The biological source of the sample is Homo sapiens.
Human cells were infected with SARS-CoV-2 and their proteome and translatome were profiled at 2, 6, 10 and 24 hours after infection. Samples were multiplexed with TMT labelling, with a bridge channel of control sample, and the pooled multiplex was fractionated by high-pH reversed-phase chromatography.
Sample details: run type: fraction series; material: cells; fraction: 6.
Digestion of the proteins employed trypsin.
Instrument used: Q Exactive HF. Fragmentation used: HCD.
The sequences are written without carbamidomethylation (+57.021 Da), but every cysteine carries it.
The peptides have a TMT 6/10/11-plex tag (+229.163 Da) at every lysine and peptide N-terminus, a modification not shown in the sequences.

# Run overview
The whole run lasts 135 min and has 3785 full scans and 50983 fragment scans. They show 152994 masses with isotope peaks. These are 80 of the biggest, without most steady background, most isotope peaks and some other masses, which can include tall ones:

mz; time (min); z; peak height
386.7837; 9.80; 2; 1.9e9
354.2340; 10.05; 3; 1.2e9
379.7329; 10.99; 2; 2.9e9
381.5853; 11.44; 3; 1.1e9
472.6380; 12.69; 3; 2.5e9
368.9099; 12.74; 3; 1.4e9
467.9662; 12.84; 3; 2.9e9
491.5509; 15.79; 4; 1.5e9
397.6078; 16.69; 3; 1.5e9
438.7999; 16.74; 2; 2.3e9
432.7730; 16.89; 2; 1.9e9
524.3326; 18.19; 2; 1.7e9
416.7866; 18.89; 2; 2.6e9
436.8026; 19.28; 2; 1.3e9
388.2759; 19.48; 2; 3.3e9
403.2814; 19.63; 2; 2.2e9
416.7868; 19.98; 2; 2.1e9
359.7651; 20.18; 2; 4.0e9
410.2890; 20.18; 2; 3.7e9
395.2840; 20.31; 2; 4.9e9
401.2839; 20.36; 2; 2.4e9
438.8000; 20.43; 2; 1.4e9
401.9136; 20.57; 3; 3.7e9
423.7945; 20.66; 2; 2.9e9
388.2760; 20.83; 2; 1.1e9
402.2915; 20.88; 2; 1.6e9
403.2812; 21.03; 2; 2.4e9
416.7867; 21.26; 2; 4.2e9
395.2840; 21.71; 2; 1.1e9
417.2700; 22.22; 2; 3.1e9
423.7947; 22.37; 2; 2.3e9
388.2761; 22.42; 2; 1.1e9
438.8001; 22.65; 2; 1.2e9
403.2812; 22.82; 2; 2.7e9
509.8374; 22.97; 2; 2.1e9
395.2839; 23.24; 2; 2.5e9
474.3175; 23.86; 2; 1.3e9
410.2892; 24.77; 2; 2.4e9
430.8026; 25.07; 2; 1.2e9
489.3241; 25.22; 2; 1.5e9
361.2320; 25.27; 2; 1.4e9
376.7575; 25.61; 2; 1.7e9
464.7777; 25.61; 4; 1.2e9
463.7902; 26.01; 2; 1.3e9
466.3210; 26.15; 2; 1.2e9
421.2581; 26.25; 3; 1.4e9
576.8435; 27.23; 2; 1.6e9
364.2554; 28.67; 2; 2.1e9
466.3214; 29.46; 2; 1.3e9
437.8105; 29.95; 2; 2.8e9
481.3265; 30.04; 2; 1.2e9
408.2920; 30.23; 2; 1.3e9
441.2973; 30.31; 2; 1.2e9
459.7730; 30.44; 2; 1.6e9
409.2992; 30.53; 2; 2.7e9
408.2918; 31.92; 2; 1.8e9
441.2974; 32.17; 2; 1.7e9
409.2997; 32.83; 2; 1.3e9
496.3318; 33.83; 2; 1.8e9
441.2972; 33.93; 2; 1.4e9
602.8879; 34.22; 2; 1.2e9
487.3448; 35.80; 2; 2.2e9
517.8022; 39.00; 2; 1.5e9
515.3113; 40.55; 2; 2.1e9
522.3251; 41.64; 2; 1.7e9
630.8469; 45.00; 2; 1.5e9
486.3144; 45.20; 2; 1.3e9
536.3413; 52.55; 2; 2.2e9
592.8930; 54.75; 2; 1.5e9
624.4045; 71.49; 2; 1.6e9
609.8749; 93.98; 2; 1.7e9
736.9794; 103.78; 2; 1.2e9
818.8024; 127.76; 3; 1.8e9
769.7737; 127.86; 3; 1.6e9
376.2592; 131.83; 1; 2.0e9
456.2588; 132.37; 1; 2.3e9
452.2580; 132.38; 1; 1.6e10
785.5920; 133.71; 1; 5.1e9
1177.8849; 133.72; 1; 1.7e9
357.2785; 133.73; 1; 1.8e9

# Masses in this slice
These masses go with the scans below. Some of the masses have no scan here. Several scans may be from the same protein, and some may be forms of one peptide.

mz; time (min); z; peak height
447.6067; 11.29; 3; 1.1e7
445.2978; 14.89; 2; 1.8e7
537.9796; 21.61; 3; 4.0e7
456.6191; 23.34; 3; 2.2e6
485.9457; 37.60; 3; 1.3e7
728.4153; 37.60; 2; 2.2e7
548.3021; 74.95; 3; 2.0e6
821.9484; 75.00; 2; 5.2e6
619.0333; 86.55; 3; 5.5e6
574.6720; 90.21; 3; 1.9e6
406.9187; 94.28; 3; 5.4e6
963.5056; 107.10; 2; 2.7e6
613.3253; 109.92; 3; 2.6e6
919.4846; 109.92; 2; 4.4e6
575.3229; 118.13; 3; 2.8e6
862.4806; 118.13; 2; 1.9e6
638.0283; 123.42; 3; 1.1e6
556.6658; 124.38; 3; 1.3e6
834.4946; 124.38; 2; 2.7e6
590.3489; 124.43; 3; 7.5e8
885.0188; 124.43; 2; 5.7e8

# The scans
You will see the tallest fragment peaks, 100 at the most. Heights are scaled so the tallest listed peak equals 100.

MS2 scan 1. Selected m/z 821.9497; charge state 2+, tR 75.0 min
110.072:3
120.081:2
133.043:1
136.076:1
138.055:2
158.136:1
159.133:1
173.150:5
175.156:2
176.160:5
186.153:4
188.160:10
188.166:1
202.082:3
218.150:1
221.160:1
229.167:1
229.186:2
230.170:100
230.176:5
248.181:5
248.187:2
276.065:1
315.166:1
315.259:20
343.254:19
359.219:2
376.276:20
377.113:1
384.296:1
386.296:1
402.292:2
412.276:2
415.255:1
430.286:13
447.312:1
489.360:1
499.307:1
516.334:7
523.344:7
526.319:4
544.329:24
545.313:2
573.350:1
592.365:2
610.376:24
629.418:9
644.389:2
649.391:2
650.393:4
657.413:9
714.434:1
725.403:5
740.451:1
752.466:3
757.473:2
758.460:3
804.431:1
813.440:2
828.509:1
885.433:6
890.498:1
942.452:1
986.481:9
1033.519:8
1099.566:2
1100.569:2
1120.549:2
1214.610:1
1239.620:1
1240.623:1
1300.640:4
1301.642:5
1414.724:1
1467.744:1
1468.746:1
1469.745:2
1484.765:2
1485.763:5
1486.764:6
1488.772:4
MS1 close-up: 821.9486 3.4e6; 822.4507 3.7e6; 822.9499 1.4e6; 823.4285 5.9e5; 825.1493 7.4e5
Peak assignments: y_1 +K at 376.276 | y_2 +F at 523.344 | y_3 +S at 610.376 | y_4 +D at 725.403 | y_5 +C at 885.433 | y_6 +T at 986.481 | y_7 +I at 1099.566 | y_9 +SN at 1300.640 | b_1 +I at 343.254 | b_2 +S at 430.286 | b_3 +N at 544.329 | b_4 +I at 657.413 | b_5 +T at 758.460 | b_7 +CD at 1033.519 | b_8 +S at 1120.549 | y_3-H2O at 592.365 | b_2-H2O at 412.276 | b_3-H2O at 526.319 | b_5-H2O at 740.451 | a_1 at 315.259 | a_2 at 402.292 | a_3 at 516.334 | a_4 at 629.418 | precursor-NH3²⁺ at 813.440 | SN internal at 202.082 | CD internal at 276.065 | SNI internal at 315.166 | TCD internal at 377.113 | imm. F at 120.081 | imm. C(cam) at 133.043 | tag ion at 230.170 | y_7 isotope at 1100.569 | y_9 isotope at 1301.642
Candidate: ISNITCDSFK
Estimated confidence: 99%

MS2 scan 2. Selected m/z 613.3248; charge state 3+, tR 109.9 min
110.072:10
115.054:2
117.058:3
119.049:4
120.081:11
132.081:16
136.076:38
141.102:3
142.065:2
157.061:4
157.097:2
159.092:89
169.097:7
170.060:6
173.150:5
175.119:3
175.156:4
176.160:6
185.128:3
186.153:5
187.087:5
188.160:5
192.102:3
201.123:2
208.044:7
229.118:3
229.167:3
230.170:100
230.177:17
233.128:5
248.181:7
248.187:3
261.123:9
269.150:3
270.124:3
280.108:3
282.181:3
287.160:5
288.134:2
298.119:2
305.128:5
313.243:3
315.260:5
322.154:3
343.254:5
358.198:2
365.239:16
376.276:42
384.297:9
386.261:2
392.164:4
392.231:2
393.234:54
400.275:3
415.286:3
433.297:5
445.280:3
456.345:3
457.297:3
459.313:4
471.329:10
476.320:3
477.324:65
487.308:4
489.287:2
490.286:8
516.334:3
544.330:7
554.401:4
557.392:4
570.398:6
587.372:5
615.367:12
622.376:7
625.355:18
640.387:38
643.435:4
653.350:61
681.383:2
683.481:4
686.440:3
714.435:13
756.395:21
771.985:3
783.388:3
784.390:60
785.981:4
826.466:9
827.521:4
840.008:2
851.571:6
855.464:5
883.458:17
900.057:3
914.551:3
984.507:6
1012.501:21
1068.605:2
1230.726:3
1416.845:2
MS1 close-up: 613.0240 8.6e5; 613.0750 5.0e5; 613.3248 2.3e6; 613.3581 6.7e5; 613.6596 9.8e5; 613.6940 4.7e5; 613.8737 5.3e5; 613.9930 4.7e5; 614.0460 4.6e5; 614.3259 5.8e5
Peak assignments: y_1 +K at 376.276 | y_2 +T at 477.324 | y_3 +Y at 640.387 | y_4 +W at 826.466 | b_1 +Y at 393.234 | b_2 +P at 490.286 | b_3 +Y at 653.350 | b_4 +M at 784.390 | b_5 +V at 883.458 | b_6 +E at 1012.501 | y_2-H2O at 459.313 | y_3-H2O at 622.376 | a_1 at 365.239 | a_3 at 625.355 | a_4 at 756.395 | a_5 at 855.464 | a_6 at 984.507 | VE-CO internal at 201.123 | VE internal at 229.118 | PY-CO internal at 233.128 | PY internal at 261.123 | PYM internal at 392.164 | imm. Y at 136.076 | imm. W at 159.092 | tag ion at 230.170
Candidate: YPYMVEWYTK
Estimated confidence: 99%

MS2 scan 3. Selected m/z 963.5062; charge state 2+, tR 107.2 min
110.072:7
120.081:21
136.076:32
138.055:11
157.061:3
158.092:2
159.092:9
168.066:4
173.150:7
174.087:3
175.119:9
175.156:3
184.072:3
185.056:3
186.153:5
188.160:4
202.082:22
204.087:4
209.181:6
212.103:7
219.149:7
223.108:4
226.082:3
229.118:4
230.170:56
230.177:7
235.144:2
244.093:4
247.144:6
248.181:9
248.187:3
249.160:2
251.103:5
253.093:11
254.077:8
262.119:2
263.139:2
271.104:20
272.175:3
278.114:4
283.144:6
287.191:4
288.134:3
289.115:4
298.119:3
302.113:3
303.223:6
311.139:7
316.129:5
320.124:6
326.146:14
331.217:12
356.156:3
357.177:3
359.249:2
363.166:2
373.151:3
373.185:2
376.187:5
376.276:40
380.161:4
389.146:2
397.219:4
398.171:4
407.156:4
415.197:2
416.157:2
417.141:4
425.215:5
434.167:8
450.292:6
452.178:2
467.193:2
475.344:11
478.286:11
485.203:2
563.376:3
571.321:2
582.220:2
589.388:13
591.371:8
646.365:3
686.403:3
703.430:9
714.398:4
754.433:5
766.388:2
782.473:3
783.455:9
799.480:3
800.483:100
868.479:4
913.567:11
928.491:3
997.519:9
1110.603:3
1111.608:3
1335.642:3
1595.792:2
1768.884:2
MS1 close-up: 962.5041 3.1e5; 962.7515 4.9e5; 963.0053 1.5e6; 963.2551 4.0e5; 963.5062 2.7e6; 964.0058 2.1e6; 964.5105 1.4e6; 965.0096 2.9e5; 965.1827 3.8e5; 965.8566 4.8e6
Peak assignments: y_1 +R at 175.119 | y_7 at 928.491 | b_1 +T at 331.217 | b_2 +F at 478.286 | b_3 +L at 591.371 | b_4 +Y at 754.433 | b_5 +N at 868.479 | b_6 +E at 997.519 | b_7 +L at 1110.603 | y_1-NH3 at 158.092 | y_3-NH3 at 373.185 | a_1 at 303.223 | a_2 at 450.292 | a_3 at 563.376 | imm. F at 120.081 | imm. Y at 136.076 | tag ion at 230.170 | b_7 isotope at 1111.608
Candidate: TFLYNELYVYNTR at M+1
Estimated confidence: 85%
Lower-ranked matches: none of these (confidence 15%)

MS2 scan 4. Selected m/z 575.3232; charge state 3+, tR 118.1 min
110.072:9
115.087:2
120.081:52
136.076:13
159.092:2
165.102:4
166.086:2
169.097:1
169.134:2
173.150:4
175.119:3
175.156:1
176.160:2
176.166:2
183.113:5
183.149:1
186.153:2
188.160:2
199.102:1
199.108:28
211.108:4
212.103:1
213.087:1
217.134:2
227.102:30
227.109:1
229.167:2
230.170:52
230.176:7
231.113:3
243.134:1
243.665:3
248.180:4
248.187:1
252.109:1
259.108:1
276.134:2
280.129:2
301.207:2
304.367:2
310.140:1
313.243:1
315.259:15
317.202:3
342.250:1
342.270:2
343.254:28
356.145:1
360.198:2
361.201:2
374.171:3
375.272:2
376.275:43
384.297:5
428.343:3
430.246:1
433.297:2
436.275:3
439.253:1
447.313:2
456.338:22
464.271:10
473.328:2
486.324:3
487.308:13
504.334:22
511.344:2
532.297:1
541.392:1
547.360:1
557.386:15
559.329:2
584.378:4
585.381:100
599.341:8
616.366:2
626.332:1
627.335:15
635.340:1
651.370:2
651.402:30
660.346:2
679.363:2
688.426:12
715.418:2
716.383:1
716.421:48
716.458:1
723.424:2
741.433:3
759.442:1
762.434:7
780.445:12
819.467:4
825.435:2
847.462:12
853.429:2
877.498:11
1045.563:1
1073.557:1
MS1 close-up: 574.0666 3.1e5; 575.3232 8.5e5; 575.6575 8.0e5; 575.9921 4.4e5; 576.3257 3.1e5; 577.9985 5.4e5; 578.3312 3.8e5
Peak assignments: y_1 +K at 376.275 | y_2 +Q at 504.334 | y_3 +F at 651.402 | y_4 +E at 780.445 | y_5 +P at 877.498 | y_5²⁺ at 439.253 | b_1 +I at 343.254 | b_2 +I at 456.338 | b_3 +E at 585.381 | b_4 +M at 716.421 | b_5 +M at 847.462 | b_7 +PE at 1073.557 | y_2-H2O at 486.324 | y_2-NH3 at 487.308 | y_4-H2O at 762.434 | y_5-H2O²⁺ at 430.246 | a_1 at 315.259 | a_2 at 428.343 | a_3 at 557.386 | a_4 at 688.426 | a_5 at 819.467 | a_7 at 1045.563 | PE-CO internal at 199.108 | PE internal at 227.102 | IE internal at 243.134 | FQ internal at 276.134 | IEM internal at 374.171 | imm. F at 120.081 | tag ion at 230.170
Candidate: IIEMMPEFQK
Estimated confidence: 99%

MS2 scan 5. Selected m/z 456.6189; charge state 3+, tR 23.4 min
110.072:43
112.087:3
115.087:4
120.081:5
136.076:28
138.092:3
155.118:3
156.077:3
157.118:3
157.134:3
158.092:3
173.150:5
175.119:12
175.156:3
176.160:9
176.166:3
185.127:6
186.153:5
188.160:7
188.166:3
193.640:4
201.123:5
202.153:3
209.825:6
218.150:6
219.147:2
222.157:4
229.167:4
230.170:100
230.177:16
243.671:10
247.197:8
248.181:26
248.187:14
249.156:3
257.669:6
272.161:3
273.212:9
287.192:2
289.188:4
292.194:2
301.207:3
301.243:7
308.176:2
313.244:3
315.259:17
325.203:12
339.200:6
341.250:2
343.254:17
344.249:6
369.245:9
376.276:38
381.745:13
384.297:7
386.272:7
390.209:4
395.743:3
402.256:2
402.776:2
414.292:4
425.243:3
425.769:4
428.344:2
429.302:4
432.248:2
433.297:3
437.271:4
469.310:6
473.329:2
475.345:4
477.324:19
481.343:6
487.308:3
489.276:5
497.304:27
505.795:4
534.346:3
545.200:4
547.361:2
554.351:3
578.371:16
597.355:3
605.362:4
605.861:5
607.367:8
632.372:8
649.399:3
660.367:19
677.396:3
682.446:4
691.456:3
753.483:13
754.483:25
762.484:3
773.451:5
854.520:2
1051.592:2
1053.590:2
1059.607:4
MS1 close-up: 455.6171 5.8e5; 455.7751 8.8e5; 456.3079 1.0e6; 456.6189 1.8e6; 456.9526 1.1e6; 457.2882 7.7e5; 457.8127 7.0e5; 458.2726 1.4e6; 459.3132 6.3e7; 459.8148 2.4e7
Peak assignments: y_1 +K at 376.276 | y_2 +T at 477.324 | y_3 +T at 578.371 | y_4 +L at 691.456 | y_5 +Y at 854.520 | b_1 +R at 386.272 | b_1²⁺ at 193.640 | b_2²⁺ +Q at 257.669 | b_3 +Y at 677.396 | b_3²⁺ at 339.200 | b_4²⁺ +L at 395.743 | b_2-NH3 at 497.304 | b_2-NH3²⁺ at 249.156 | b_3-NH3 at 660.367 | b_4-NH3 at 773.451 | a_3 at 649.399 | imm. R-NH3 at 112.087 | imm. Y at 136.076 | tag ion at 230.170
Candidate: RQYLTTK
Estimated confidence: 99%

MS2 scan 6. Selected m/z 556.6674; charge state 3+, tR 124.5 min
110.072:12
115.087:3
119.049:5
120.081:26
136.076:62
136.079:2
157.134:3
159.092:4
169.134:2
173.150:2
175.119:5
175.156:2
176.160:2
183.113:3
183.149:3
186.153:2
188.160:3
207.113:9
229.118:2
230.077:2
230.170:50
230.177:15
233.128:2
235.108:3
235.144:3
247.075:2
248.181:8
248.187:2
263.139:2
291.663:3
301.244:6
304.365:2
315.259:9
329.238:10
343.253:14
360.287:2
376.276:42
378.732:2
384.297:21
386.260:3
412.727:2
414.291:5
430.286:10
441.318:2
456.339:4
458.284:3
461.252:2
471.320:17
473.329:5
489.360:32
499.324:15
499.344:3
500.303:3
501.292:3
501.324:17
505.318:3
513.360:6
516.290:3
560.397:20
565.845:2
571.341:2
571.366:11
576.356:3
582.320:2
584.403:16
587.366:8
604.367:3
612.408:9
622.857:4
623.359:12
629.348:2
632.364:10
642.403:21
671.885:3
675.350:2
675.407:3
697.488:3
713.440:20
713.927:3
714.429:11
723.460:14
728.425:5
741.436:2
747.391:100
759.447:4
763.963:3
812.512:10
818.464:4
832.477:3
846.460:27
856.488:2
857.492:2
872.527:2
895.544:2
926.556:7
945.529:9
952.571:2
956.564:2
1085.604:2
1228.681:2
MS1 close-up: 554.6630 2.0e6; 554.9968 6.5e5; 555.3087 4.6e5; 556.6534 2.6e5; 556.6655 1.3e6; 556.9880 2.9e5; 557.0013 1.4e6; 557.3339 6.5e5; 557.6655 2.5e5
Peak assignments: y_1 +K at 376.276 | y_2 +L at 489.360 | y_3 +A at 560.397 | y_4 +Y at 723.460 | b_1 +V at 329.238 | b_2 +T at 430.286 | b_3 +A at 501.324 | b_4 +M at 632.364 | b_5 +D at 747.391 | b_6 +V at 846.460 | b_7 +V at 945.529 | a_1 at 301.244 | a_3 at 473.329 | a_4 at 604.367 | a_6 at 818.464 | YA-CO internal at 207.113 | YA internal at 235.108 | VY-CO internal at 235.144 | MD internal at 247.075 | VY internal at 263.139 | imm. Y at 136.076 | tag ion at 230.170
Candidate: VTAMDVVYALK
Estimated confidence: 99%

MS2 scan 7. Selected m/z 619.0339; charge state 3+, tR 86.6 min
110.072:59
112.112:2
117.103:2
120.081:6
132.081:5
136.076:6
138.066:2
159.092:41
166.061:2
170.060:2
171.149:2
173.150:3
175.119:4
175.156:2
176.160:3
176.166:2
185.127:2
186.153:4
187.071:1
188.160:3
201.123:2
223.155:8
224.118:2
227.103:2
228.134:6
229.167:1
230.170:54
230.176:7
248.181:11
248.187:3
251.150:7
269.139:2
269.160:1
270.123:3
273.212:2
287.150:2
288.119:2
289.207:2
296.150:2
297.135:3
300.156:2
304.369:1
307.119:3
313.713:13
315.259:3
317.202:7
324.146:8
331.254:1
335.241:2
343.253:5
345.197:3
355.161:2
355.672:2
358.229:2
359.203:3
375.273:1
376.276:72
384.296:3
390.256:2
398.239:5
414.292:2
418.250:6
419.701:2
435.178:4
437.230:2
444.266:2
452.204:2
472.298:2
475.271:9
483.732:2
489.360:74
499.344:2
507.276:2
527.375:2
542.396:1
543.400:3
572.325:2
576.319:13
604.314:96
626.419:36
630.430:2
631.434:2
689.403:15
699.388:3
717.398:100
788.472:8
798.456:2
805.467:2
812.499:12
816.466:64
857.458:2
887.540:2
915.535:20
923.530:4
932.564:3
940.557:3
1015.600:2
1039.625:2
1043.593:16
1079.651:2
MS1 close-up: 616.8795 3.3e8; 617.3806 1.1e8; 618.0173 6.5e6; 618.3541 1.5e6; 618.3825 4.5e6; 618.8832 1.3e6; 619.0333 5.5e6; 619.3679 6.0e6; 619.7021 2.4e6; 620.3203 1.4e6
Peak assignments: y_1 +K at 376.276 | y_2 +L at 489.360 | y_3 +H at 626.419 | y_3²⁺ at 313.713 | y_4 +W at 812.499 | y_5 +Q at 940.557 | y_6 +V at 1039.625 | b_1 +S at 317.202 | b_2 +T at 418.250 | b_3 +G at 475.271 | b_4 +E at 604.314 | b_5 +L at 717.398 | b_6 +V at 816.466 | b_7 +V at 915.535 | b_8 +Q at 1043.593 | y_4-NH3²⁺ at 398.239 | y_5-NH3 at 923.530 | b_5-H2O at 699.388 | b_6-H2O at 798.456 | a_1 at 289.207 | a_2 at 390.256 | a_4 at 576.319 | a_5 at 689.403 | a_6 at 788.472 | a_7 at 887.540 | a_8 at 1015.600 | GE internal at 187.071 | HL-CO internal at 223.155 | VQ internal at 228.134 | HL internal at 251.150 | TGE internal at 288.119 | WH-CO internal at 296.150 | GEL internal at 300.156 | WH internal at 324.146 | WHL internal at 437.230 | QWH internal at 452.204 | imm. H at 110.072 | imm. W at 159.092 | tag ion at 230.170
Candidate: STGELVVQWHLK
Estimated confidence: 99%

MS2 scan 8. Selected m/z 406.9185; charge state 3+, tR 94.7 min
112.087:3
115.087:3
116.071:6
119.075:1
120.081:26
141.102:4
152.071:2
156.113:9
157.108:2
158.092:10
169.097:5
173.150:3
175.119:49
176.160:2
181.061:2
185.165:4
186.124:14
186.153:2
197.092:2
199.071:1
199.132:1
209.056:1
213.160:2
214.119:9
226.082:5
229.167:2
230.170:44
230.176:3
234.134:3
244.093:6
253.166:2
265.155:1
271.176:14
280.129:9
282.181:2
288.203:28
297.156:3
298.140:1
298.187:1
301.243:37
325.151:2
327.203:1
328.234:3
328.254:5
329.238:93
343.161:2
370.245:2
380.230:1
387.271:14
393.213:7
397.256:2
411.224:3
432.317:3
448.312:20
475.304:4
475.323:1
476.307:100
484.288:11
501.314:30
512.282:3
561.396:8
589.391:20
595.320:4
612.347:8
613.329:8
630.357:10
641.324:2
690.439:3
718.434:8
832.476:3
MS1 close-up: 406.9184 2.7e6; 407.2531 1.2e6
Peak assignments: y_1 +R at 175.119 | y_2 +I at 288.203 | y_3 +V at 387.271 | y_4 +N at 501.314 | y_5 +E at 630.357 | b_1 +V at 329.238 | b_2 +F at 476.307 | b_3 +L at 589.391 | b_4 +E at 718.434 | b_5 +N at 832.476 | y_1-H2O at 157.108 | y_1-NH3 at 158.092 | y_2-NH3 at 271.176 | y_3-NH3 at 370.245 | y_4-NH3 at 484.288 | y_5-H2O at 612.347 | y_5-NH3 at 613.329 | a_1 at 301.243 | a_2 at 448.312 | a_3 at 561.396 | a_4 at 690.439 | VI-CO internal at 185.165 | NV-CO internal at 186.124 | VI internal at 213.160 | NV internal at 214.119 | EN-H2O internal at 226.082 | EN internal at 244.093 | ENV-H2O internal at 325.151 | NVI internal at 327.203 | ENV internal at 343.161 | imm. R-NH3 at 112.087 | imm. F at 120.081 | tag ion at 230.170
Candidate: VFLENVIR
Estimated confidence: 99%

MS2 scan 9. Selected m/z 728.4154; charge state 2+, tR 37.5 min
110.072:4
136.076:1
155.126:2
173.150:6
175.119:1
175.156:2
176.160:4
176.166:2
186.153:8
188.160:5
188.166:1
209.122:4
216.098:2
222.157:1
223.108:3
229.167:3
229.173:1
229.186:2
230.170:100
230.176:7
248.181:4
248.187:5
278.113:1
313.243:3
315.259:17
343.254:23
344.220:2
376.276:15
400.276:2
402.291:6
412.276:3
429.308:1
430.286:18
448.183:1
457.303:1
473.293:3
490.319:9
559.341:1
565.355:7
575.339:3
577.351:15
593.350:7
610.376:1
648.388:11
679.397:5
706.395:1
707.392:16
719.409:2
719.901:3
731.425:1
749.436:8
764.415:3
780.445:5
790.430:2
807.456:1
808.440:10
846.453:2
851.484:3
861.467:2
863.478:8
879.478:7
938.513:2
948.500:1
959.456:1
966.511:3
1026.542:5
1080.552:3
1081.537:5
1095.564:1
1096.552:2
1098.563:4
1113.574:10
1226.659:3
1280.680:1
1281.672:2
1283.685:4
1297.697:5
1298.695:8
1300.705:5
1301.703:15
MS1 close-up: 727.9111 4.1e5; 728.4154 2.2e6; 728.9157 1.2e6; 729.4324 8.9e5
Peak assignments: y_1 +K at 376.276 | y_2 +N at 490.319 | y_3 +S at 577.351 | y_4 +A at 648.388 | y_5 +T at 749.436 | y_6 +N at 863.478 | y_7 +Y at 1026.542 | y_8 +S at 1113.574 | b_1 +L at 343.254 | b_2 +S at 430.286 | b_3 +Y at 593.350 | b_4 +N at 707.392 | b_5 +T at 808.440 | b_6 +A at 879.478 | b_7 +S at 966.511 | b_8 +N at 1080.552 | y_2-NH3 at 473.293 | y_3-H2O at 559.341 | y_5-H2O at 731.425 | y_6-NH3 at 846.453 | y_8-H2O at 1095.564 | y_8-NH3 at 1096.552 | b_2-H2O at 412.276 | b_3-H2O at 575.339 | b_5-H2O at 790.430 | b_6-H2O at 861.467 | b_7-H2O at 948.500 | a_1 at 315.259 | a_2 at 402.291 | a_3 at 565.355 | a_4 at 679.397 | a_5 at 780.445 | a_6 at 851.484 | a_7 at 938.513 | precursor-H2O²⁺ at 719.409 | precursor-NH3²⁺ at 719.901 | NT internal at 216.098 | YN internal at 278.113 | imm. Y at 136.076 | tag ion at 230.170
Candidate: LSYNTASNK
Estimated confidence: 99%

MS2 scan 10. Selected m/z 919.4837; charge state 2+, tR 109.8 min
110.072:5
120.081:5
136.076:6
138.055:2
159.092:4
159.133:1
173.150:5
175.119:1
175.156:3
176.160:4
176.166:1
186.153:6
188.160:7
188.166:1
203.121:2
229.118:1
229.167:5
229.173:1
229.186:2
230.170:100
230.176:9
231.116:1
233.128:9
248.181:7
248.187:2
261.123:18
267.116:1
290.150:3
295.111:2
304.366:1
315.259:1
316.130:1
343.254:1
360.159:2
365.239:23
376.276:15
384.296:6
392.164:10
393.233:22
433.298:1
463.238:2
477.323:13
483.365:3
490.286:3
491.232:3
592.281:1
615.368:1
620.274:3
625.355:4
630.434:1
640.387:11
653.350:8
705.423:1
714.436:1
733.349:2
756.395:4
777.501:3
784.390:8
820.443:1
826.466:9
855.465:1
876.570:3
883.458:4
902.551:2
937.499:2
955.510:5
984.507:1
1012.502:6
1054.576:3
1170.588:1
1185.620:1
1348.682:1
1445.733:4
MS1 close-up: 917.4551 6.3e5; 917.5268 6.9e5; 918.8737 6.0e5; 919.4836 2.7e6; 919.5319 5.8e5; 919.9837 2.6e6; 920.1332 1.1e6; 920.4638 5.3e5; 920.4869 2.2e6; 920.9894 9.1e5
The same neutral mass as scan 2, in a different charge state and at about the same time. The peaks in common include scan 2's b_3, b_4, b_5, b_6, y_1, y_2, y_3 and y_4.
Peak assignments: y_1 +K at 376.276 | y_2 +T at 477.323 | y_3 +Y at 640.387 | y_4 +W at 826.466 | y_5 +E at 955.510 | y_6 +V at 1054.576 | y_7 +M at 1185.620 | y_8 +Y at 1348.682 | y_9 +P at 1445.733 | b_1 +Y at 393.233 | b_2 +P at 490.286 | b_3 +Y at 653.350 | b_4 +M at 784.390 | b_5 +V at 883.458 | b_6 +E at 1012.502 | y_5-H2O at 937.499 | a_1 at 365.239 | a_3 at 625.355 | a_4 at 756.395 | a_5 at 855.465 | a_6 at 984.507 | MVE internal at 360.159 | PYM internal at 392.164 | PYMV internal at 491.232 | PYMVE internal at 620.274 | imm. Y at 136.076 | imm. W at 159.092 | tag ion at 230.170
Candidate: YPYMVEWYTK
Estimated confidence: 99%

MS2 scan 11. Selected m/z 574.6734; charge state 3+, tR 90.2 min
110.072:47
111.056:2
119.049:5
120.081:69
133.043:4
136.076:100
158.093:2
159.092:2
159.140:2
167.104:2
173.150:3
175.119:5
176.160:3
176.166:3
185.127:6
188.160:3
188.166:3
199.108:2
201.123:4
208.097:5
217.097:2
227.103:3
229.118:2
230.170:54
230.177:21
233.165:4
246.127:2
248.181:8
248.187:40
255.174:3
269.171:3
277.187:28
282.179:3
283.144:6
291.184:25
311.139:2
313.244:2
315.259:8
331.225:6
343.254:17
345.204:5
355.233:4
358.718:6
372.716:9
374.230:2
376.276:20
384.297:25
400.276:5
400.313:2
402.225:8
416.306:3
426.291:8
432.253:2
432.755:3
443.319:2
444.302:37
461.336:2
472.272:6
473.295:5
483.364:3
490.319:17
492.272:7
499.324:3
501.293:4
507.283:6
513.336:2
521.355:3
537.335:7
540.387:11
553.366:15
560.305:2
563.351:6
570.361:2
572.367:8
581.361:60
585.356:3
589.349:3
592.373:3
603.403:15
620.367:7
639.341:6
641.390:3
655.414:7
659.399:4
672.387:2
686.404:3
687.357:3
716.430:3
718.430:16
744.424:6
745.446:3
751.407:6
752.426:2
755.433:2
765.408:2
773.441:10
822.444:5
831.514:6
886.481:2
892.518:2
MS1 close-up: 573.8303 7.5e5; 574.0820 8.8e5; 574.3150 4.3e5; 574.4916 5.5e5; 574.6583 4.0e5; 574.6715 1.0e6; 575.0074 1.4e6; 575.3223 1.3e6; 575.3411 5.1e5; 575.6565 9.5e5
Peak assignments: y_1 +K at 376.276 | y_2 +N at 490.319 | y_3 +L at 603.403 | y_4 +D at 718.430 | y_5 +I at 831.514 | b_1 +I at 343.254 | b_2 +T at 444.302 | b_3 +H at 581.361 | b_3²⁺ at 291.184 | b_4 +Y at 744.424 | b_4²⁺ at 372.716 | b_7²⁺ +FID at 560.305 | y_2-NH3 at 473.295 | b_2-H2O at 426.291 | b_3-H2O at 563.351 | b_3-H2O²⁺ at 282.179 | a_1 at 315.259 | a_2 at 416.306 | a_3 at 553.366 | a_4 at 716.430 | ID-CO internal at 201.123 | ID internal at 229.118 | YF-CO internal at 283.144 | YF internal at 311.139 | imm. H at 110.072 | imm. F at 120.081 | imm. Y at 136.076 | tag ion at 230.170
Candidate: ITHYFIDLNK
Estimated confidence: 99%

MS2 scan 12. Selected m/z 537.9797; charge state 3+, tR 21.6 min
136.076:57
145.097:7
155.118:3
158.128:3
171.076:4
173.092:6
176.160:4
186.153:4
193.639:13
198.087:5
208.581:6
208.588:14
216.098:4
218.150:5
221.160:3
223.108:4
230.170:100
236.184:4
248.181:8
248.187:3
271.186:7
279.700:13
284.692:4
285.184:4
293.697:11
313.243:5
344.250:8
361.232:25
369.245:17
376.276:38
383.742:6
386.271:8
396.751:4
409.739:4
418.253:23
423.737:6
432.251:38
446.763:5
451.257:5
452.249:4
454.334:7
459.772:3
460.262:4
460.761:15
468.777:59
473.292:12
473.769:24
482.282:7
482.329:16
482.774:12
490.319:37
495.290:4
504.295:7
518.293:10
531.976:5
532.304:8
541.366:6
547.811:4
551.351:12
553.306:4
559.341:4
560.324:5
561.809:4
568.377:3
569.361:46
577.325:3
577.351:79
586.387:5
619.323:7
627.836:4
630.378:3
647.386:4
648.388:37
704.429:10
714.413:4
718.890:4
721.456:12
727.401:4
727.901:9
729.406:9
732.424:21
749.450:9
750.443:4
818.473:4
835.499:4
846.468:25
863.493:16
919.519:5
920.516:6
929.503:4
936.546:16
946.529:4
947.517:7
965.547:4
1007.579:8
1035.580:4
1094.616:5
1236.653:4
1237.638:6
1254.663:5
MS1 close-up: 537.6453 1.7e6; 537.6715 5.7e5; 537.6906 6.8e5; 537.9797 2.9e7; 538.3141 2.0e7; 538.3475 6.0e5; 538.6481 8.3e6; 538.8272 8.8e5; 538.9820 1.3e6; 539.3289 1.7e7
Compared with scan 9, the neutral mass is about 156.10 Da heavier. Shared peaks include that scan's y_1, y_2, y_3 and y_4. Shifted by that mass: scan 9's b_2 to 586.387 (b_3 here), b_3 to 749.450 (b_4 here), b_4 to 863.493 (b_5 here), b_6 to 1035.580 (b_7 here), b_8 to 1236.653 (b_9 here).
Peak assignments: y_1 +K at 376.276 | y_2 +N at 490.319 | y_3 +S at 577.351 | y_4 +A at 648.388 | b_1 +R at 386.271 | b_1²⁺ at 193.639 | b_3 +LS at 586.387 | b_3²⁺ at 293.697 | b_4 +Y at 749.450 | b_5 +N at 863.493 | b_5²⁺ at 432.251 | b_6²⁺ +T at 482.774 | b_7 +A at 1035.580 | b_7²⁺ at 518.293 | b_8²⁺ +S at 561.809 | b_9 +N at 1236.653 | y_2-NH3 at 473.292 | y_3-H2O at 559.341 | y_3-NH3 at 560.324 | y_4-H2O at 630.378 | b_2-NH3 at 482.329 | b_3-H2O at 568.377 | b_3-NH3 at 569.361 | b_3-H2O²⁺ at 284.692 | b_3-NH3²⁺ at 285.184 | b_4-NH3 at 732.424 | b_5-NH3 at 846.468 | b_5-NH3²⁺ at 423.737 | b_6-H2O at 946.529 | b_6-NH3 at 947.517 | b_6-H2O²⁺ at 473.769 | a_4 at 721.456 | a_5 at 835.499 | a_7 at 1007.579 | precursor-H2O³⁺ at 531.976 | precursor-NH3³⁺ at 532.304 | TA-CO internal at 145.097 | TA internal at 173.092 | NT-H2O internal at 198.087 | NT internal at 216.098 | imm. Y at 136.076 | tag ion at 230.170
Candidate: RLSYNTASNK
Estimated confidence: 99%

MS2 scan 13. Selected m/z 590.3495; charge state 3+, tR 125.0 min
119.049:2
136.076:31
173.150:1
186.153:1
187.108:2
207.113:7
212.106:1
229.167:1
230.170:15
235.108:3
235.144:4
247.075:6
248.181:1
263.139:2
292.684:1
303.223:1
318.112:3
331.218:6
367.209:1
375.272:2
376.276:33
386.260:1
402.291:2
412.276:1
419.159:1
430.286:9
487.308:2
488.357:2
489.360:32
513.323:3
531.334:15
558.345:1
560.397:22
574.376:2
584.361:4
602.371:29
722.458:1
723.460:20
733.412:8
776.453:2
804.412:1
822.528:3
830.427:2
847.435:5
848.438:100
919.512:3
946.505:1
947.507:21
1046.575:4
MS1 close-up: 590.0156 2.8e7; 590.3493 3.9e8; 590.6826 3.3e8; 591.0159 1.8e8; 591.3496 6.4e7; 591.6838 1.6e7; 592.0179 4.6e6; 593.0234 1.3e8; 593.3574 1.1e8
Against scan 6, the neutral mass is about 101.05 Da heavier. Recurring here: that scan's y_1, y_2, y_3 and y_4. Shifted by that mass: that scan's b_1 to 430.286 (b_2 here), b_2 to 531.334 (b_3 here), b_3 to 602.371 (b_4 here), b_4 to 733.412 (b_5 here), b_5 to 848.438 (b_6 here).
Peak assignments: y_1 +K at 376.276 | y_2 +L at 489.360 | y_3 +A at 560.397 | y_4 +Y at 723.460 | y_5 +V at 822.528 | b_1 +T at 331.218 | b_2 +V at 430.286 | b_3 +T at 531.334 | b_4 +A at 602.371 | b_5 +M at 733.412 | b_6 +D at 848.438 | b_7 +V at 947.507 | b_8 +V at 1046.575 | b_2-H2O at 412.276 | b_3-H2O at 513.323 | b_4-H2O at 584.361 | b_6-H2O at 830.427 | a_1 at 303.223 | a_2 at 402.291 | a_4 at 574.376 | a_7 at 919.512 | YA-CO internal at 207.113 | YA internal at 235.108 | VY-CO internal at 235.144 | MD internal at 247.075 | VY internal at 263.139 | AMD internal at 318.112 | TAMD internal at 419.159 | imm. Y at 136.076 | tag ion at 230.170
Candidate: TVTAMDVVYALK
Estimated confidence: 99%

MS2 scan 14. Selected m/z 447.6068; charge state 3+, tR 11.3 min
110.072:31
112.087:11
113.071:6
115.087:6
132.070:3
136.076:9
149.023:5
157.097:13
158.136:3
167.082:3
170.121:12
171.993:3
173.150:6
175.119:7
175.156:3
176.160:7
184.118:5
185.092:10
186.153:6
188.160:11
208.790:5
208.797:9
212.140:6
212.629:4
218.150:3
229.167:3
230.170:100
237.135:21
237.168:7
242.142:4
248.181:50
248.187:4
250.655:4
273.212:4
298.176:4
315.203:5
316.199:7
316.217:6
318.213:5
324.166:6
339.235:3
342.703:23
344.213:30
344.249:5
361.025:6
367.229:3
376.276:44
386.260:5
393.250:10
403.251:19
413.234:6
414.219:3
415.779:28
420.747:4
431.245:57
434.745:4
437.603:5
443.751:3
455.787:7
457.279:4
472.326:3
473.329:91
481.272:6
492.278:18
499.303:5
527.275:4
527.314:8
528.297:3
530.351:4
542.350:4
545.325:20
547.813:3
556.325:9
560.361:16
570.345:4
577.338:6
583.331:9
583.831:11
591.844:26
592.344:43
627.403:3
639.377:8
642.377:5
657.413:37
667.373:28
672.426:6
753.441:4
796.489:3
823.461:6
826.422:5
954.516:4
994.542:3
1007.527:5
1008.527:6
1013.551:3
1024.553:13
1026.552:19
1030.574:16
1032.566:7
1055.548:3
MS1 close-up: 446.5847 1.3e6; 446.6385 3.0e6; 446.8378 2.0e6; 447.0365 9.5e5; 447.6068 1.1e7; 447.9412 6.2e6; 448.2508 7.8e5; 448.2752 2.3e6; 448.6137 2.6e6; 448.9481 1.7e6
Peak assignments: y_1 +K at 376.276 | y_2 +P at 473.329 | y_2²⁺ at 237.168 | y_3 +S at 560.361 | y_4 +P at 657.413 | y_6²⁺ +PR at 455.787 | y_7²⁺ +S at 499.303 | b_1 +N at 344.213 | b_2 +S at 431.245 | b_3 +P at 528.297 | b_4²⁺ +R at 342.703 | b_6²⁺ +PS at 434.745 | y_3-H2O at 542.350 | y_5-NH3 at 796.489 | b_2-H2O at 413.234 | b_2-NH3 at 414.219 | b_4-NH3 at 667.373 | a_1 at 316.217 | a_2 at 403.251 | imm. R-NH3 at 112.087 | tag ion at 230.170
Candidate: NSPRPSPK
Estimated confidence: 99%

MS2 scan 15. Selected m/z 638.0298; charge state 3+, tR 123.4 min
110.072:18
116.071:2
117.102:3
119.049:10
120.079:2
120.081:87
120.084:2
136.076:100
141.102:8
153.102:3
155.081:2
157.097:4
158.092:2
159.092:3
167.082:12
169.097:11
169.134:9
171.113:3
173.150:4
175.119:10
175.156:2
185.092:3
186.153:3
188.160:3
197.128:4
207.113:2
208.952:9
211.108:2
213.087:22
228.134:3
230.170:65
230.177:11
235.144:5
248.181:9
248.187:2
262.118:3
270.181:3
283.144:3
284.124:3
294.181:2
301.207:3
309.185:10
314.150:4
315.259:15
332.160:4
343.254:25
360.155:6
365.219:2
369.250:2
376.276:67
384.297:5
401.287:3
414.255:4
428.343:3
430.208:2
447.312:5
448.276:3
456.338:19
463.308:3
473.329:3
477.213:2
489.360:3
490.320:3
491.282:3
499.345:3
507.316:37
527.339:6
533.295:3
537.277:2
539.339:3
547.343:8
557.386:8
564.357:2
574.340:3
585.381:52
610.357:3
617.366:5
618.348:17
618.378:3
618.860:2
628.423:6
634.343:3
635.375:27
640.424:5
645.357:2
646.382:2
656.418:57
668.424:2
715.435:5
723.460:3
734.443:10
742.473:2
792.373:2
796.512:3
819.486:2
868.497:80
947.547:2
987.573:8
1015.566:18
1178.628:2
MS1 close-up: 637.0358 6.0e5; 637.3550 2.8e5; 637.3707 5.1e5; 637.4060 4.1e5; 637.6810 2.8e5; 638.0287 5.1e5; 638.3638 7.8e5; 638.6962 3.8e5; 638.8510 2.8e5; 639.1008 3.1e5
Peak assignments: y_1 +K at 376.276 | y_2 +M at 507.316 | y_3 +Q at 635.375 | y_4 +V at 734.443 | b_1 +I at 343.254 | b_2 +L at 456.338 | b_3 +E at 585.381 | b_4 +A at 656.418 | b_6 +PD at 868.497 | b_7 +F at 1015.566 | b_8 +Y at 1178.628 | y_3-H2O at 617.366 | y_3-NH3 at 618.348 | a_1 at 315.259 | a_2 at 428.343 | a_3 at 557.386 | a_4 at 628.423 | a_7 at 987.573 | AP-CO internal at 141.102 | AP internal at 169.097 | PD-CO internal at 185.092 | PD internal at 213.087 | VQ internal at 228.134 | APD internal at 284.124 | PDF internal at 360.155 | imm. F at 120.081 | imm. Y at 136.076 | tag ion at 230.170
Candidate: ILEAPDFYVQMK
Estimated confidence: 99%

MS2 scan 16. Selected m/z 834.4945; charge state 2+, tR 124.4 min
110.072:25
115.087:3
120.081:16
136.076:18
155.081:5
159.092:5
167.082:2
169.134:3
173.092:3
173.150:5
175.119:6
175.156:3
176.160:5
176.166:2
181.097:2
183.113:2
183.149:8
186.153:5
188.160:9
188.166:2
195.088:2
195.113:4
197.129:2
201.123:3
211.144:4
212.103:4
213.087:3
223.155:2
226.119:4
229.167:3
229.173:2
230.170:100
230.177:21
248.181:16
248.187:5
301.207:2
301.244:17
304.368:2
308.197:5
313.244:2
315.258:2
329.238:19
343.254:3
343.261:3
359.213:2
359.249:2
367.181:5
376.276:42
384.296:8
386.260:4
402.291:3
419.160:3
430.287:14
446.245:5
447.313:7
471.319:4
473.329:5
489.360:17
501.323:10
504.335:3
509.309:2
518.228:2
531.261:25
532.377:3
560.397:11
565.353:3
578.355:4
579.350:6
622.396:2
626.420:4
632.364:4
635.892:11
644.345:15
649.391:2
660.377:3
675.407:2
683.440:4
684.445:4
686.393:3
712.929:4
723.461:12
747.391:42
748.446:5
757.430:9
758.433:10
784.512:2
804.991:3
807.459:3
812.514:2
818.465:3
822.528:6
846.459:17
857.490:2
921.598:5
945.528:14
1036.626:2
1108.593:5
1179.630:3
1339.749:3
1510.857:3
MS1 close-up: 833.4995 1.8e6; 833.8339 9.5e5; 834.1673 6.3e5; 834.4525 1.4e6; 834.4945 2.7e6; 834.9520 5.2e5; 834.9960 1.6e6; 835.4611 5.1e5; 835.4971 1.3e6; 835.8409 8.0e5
Same neutral mass as scan 6, in a different charge state and at about the same time. Recurring here: scan 6's b_4, b_5, b_6, b_7, y_1, y_2, y_3 and y_4.
Peak assignments: y_1 +K at 376.276 | y_2 +L at 489.360 | y_3 +A at 560.397 | y_4 +Y at 723.461 | y_5 +V at 822.528 | y_6 +V at 921.598 | y_7 +D at 1036.626 | y_10 +TAM at 1339.749 | b_1 +V at 329.238 | b_2 +T at 430.287 | b_3 +A at 501.323 | b_4 +M at 632.364 | b_5 +D at 747.391 | b_6 +V at 846.459 | b_7 +V at 945.528 | b_8 +Y at 1108.593 | b_9 +A at 1179.630 | y_1-NH3 at 359.249 | a_1 at 301.244 | a_2 at 402.291 | a_3 at 473.329 | a_6 at 818.465 | TAMD internal at 419.160 | imm. Y at 136.076 | tag ion at 230.170
Candidate: VTAMDVVYALK
Estimated confidence: 99%

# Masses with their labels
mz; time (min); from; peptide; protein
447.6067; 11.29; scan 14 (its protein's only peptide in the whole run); NSPRPSPK; SLAIN2 (rests on one peptide)
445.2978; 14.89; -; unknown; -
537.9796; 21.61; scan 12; RLSYNTASNK; RPL34
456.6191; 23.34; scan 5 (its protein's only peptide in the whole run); RQYLTTK; DUS3L (rests on one peptide)
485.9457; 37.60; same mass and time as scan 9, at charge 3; LSYNTASNK; RPL34
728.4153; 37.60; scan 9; LSYNTASNK; RPL34
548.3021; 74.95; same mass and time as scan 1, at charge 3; ISNITCDSFK; PHYHIPL
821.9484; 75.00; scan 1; ISNITCDSFK; PHYHIPL
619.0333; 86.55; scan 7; STGELVVQWHLK; MRPL30
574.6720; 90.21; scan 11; ITHYFIDLNK; PHYHIPL
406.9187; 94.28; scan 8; VFLENVIR; H4C1
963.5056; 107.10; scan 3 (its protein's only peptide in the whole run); TFLYNELYVYNTR at M+1; KLHDC4 (rests on one peptide)
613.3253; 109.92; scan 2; YPYMVEWYTK; NT5C3A
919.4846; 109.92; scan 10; YPYMVEWYTK; NT5C3A
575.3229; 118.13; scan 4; IIEMMPEFQK; NT5C3A
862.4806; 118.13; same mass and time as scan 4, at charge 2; IIEMMPEFQK; NT5C3A
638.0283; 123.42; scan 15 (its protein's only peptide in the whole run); ILEAPDFYVQMK; ANKRD13A (rests on one peptide)
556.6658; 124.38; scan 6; VTAMDVVYALK; H4C1
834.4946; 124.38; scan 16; VTAMDVVYALK; H4C1
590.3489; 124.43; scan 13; TVTAMDVVYALK; H4C1
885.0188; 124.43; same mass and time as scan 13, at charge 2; TVTAMDVVYALK; H4C1

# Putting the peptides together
- Scans 1 and 11: 2 peptides of Phytanoyl-CoA hydroxylase-interacting protein-like (PHYHIPL, Q96FC7). These scans cover residues 58-67 and 80-89 of its 376 residues.
- Scans 2, 4 and 10: 2 peptides of Cytosolic 5'-nucleotidase 3A (NT5C3A, Q9H0P0). These scans cover residues 48-57 and 146-155 of its 336 residues.
- Scans 6, 8, 13 and 16: 3 peptides of Histone H4 (H4C1, P62805). These scans cover residues 61-68 and 81-92 of its 103 residues.
- Scans 9 and 12: 2 peptides of Large ribosomal subunit protein eL34 (RPL34, P49207). These scans cover residues 10-19 of its 117 residues.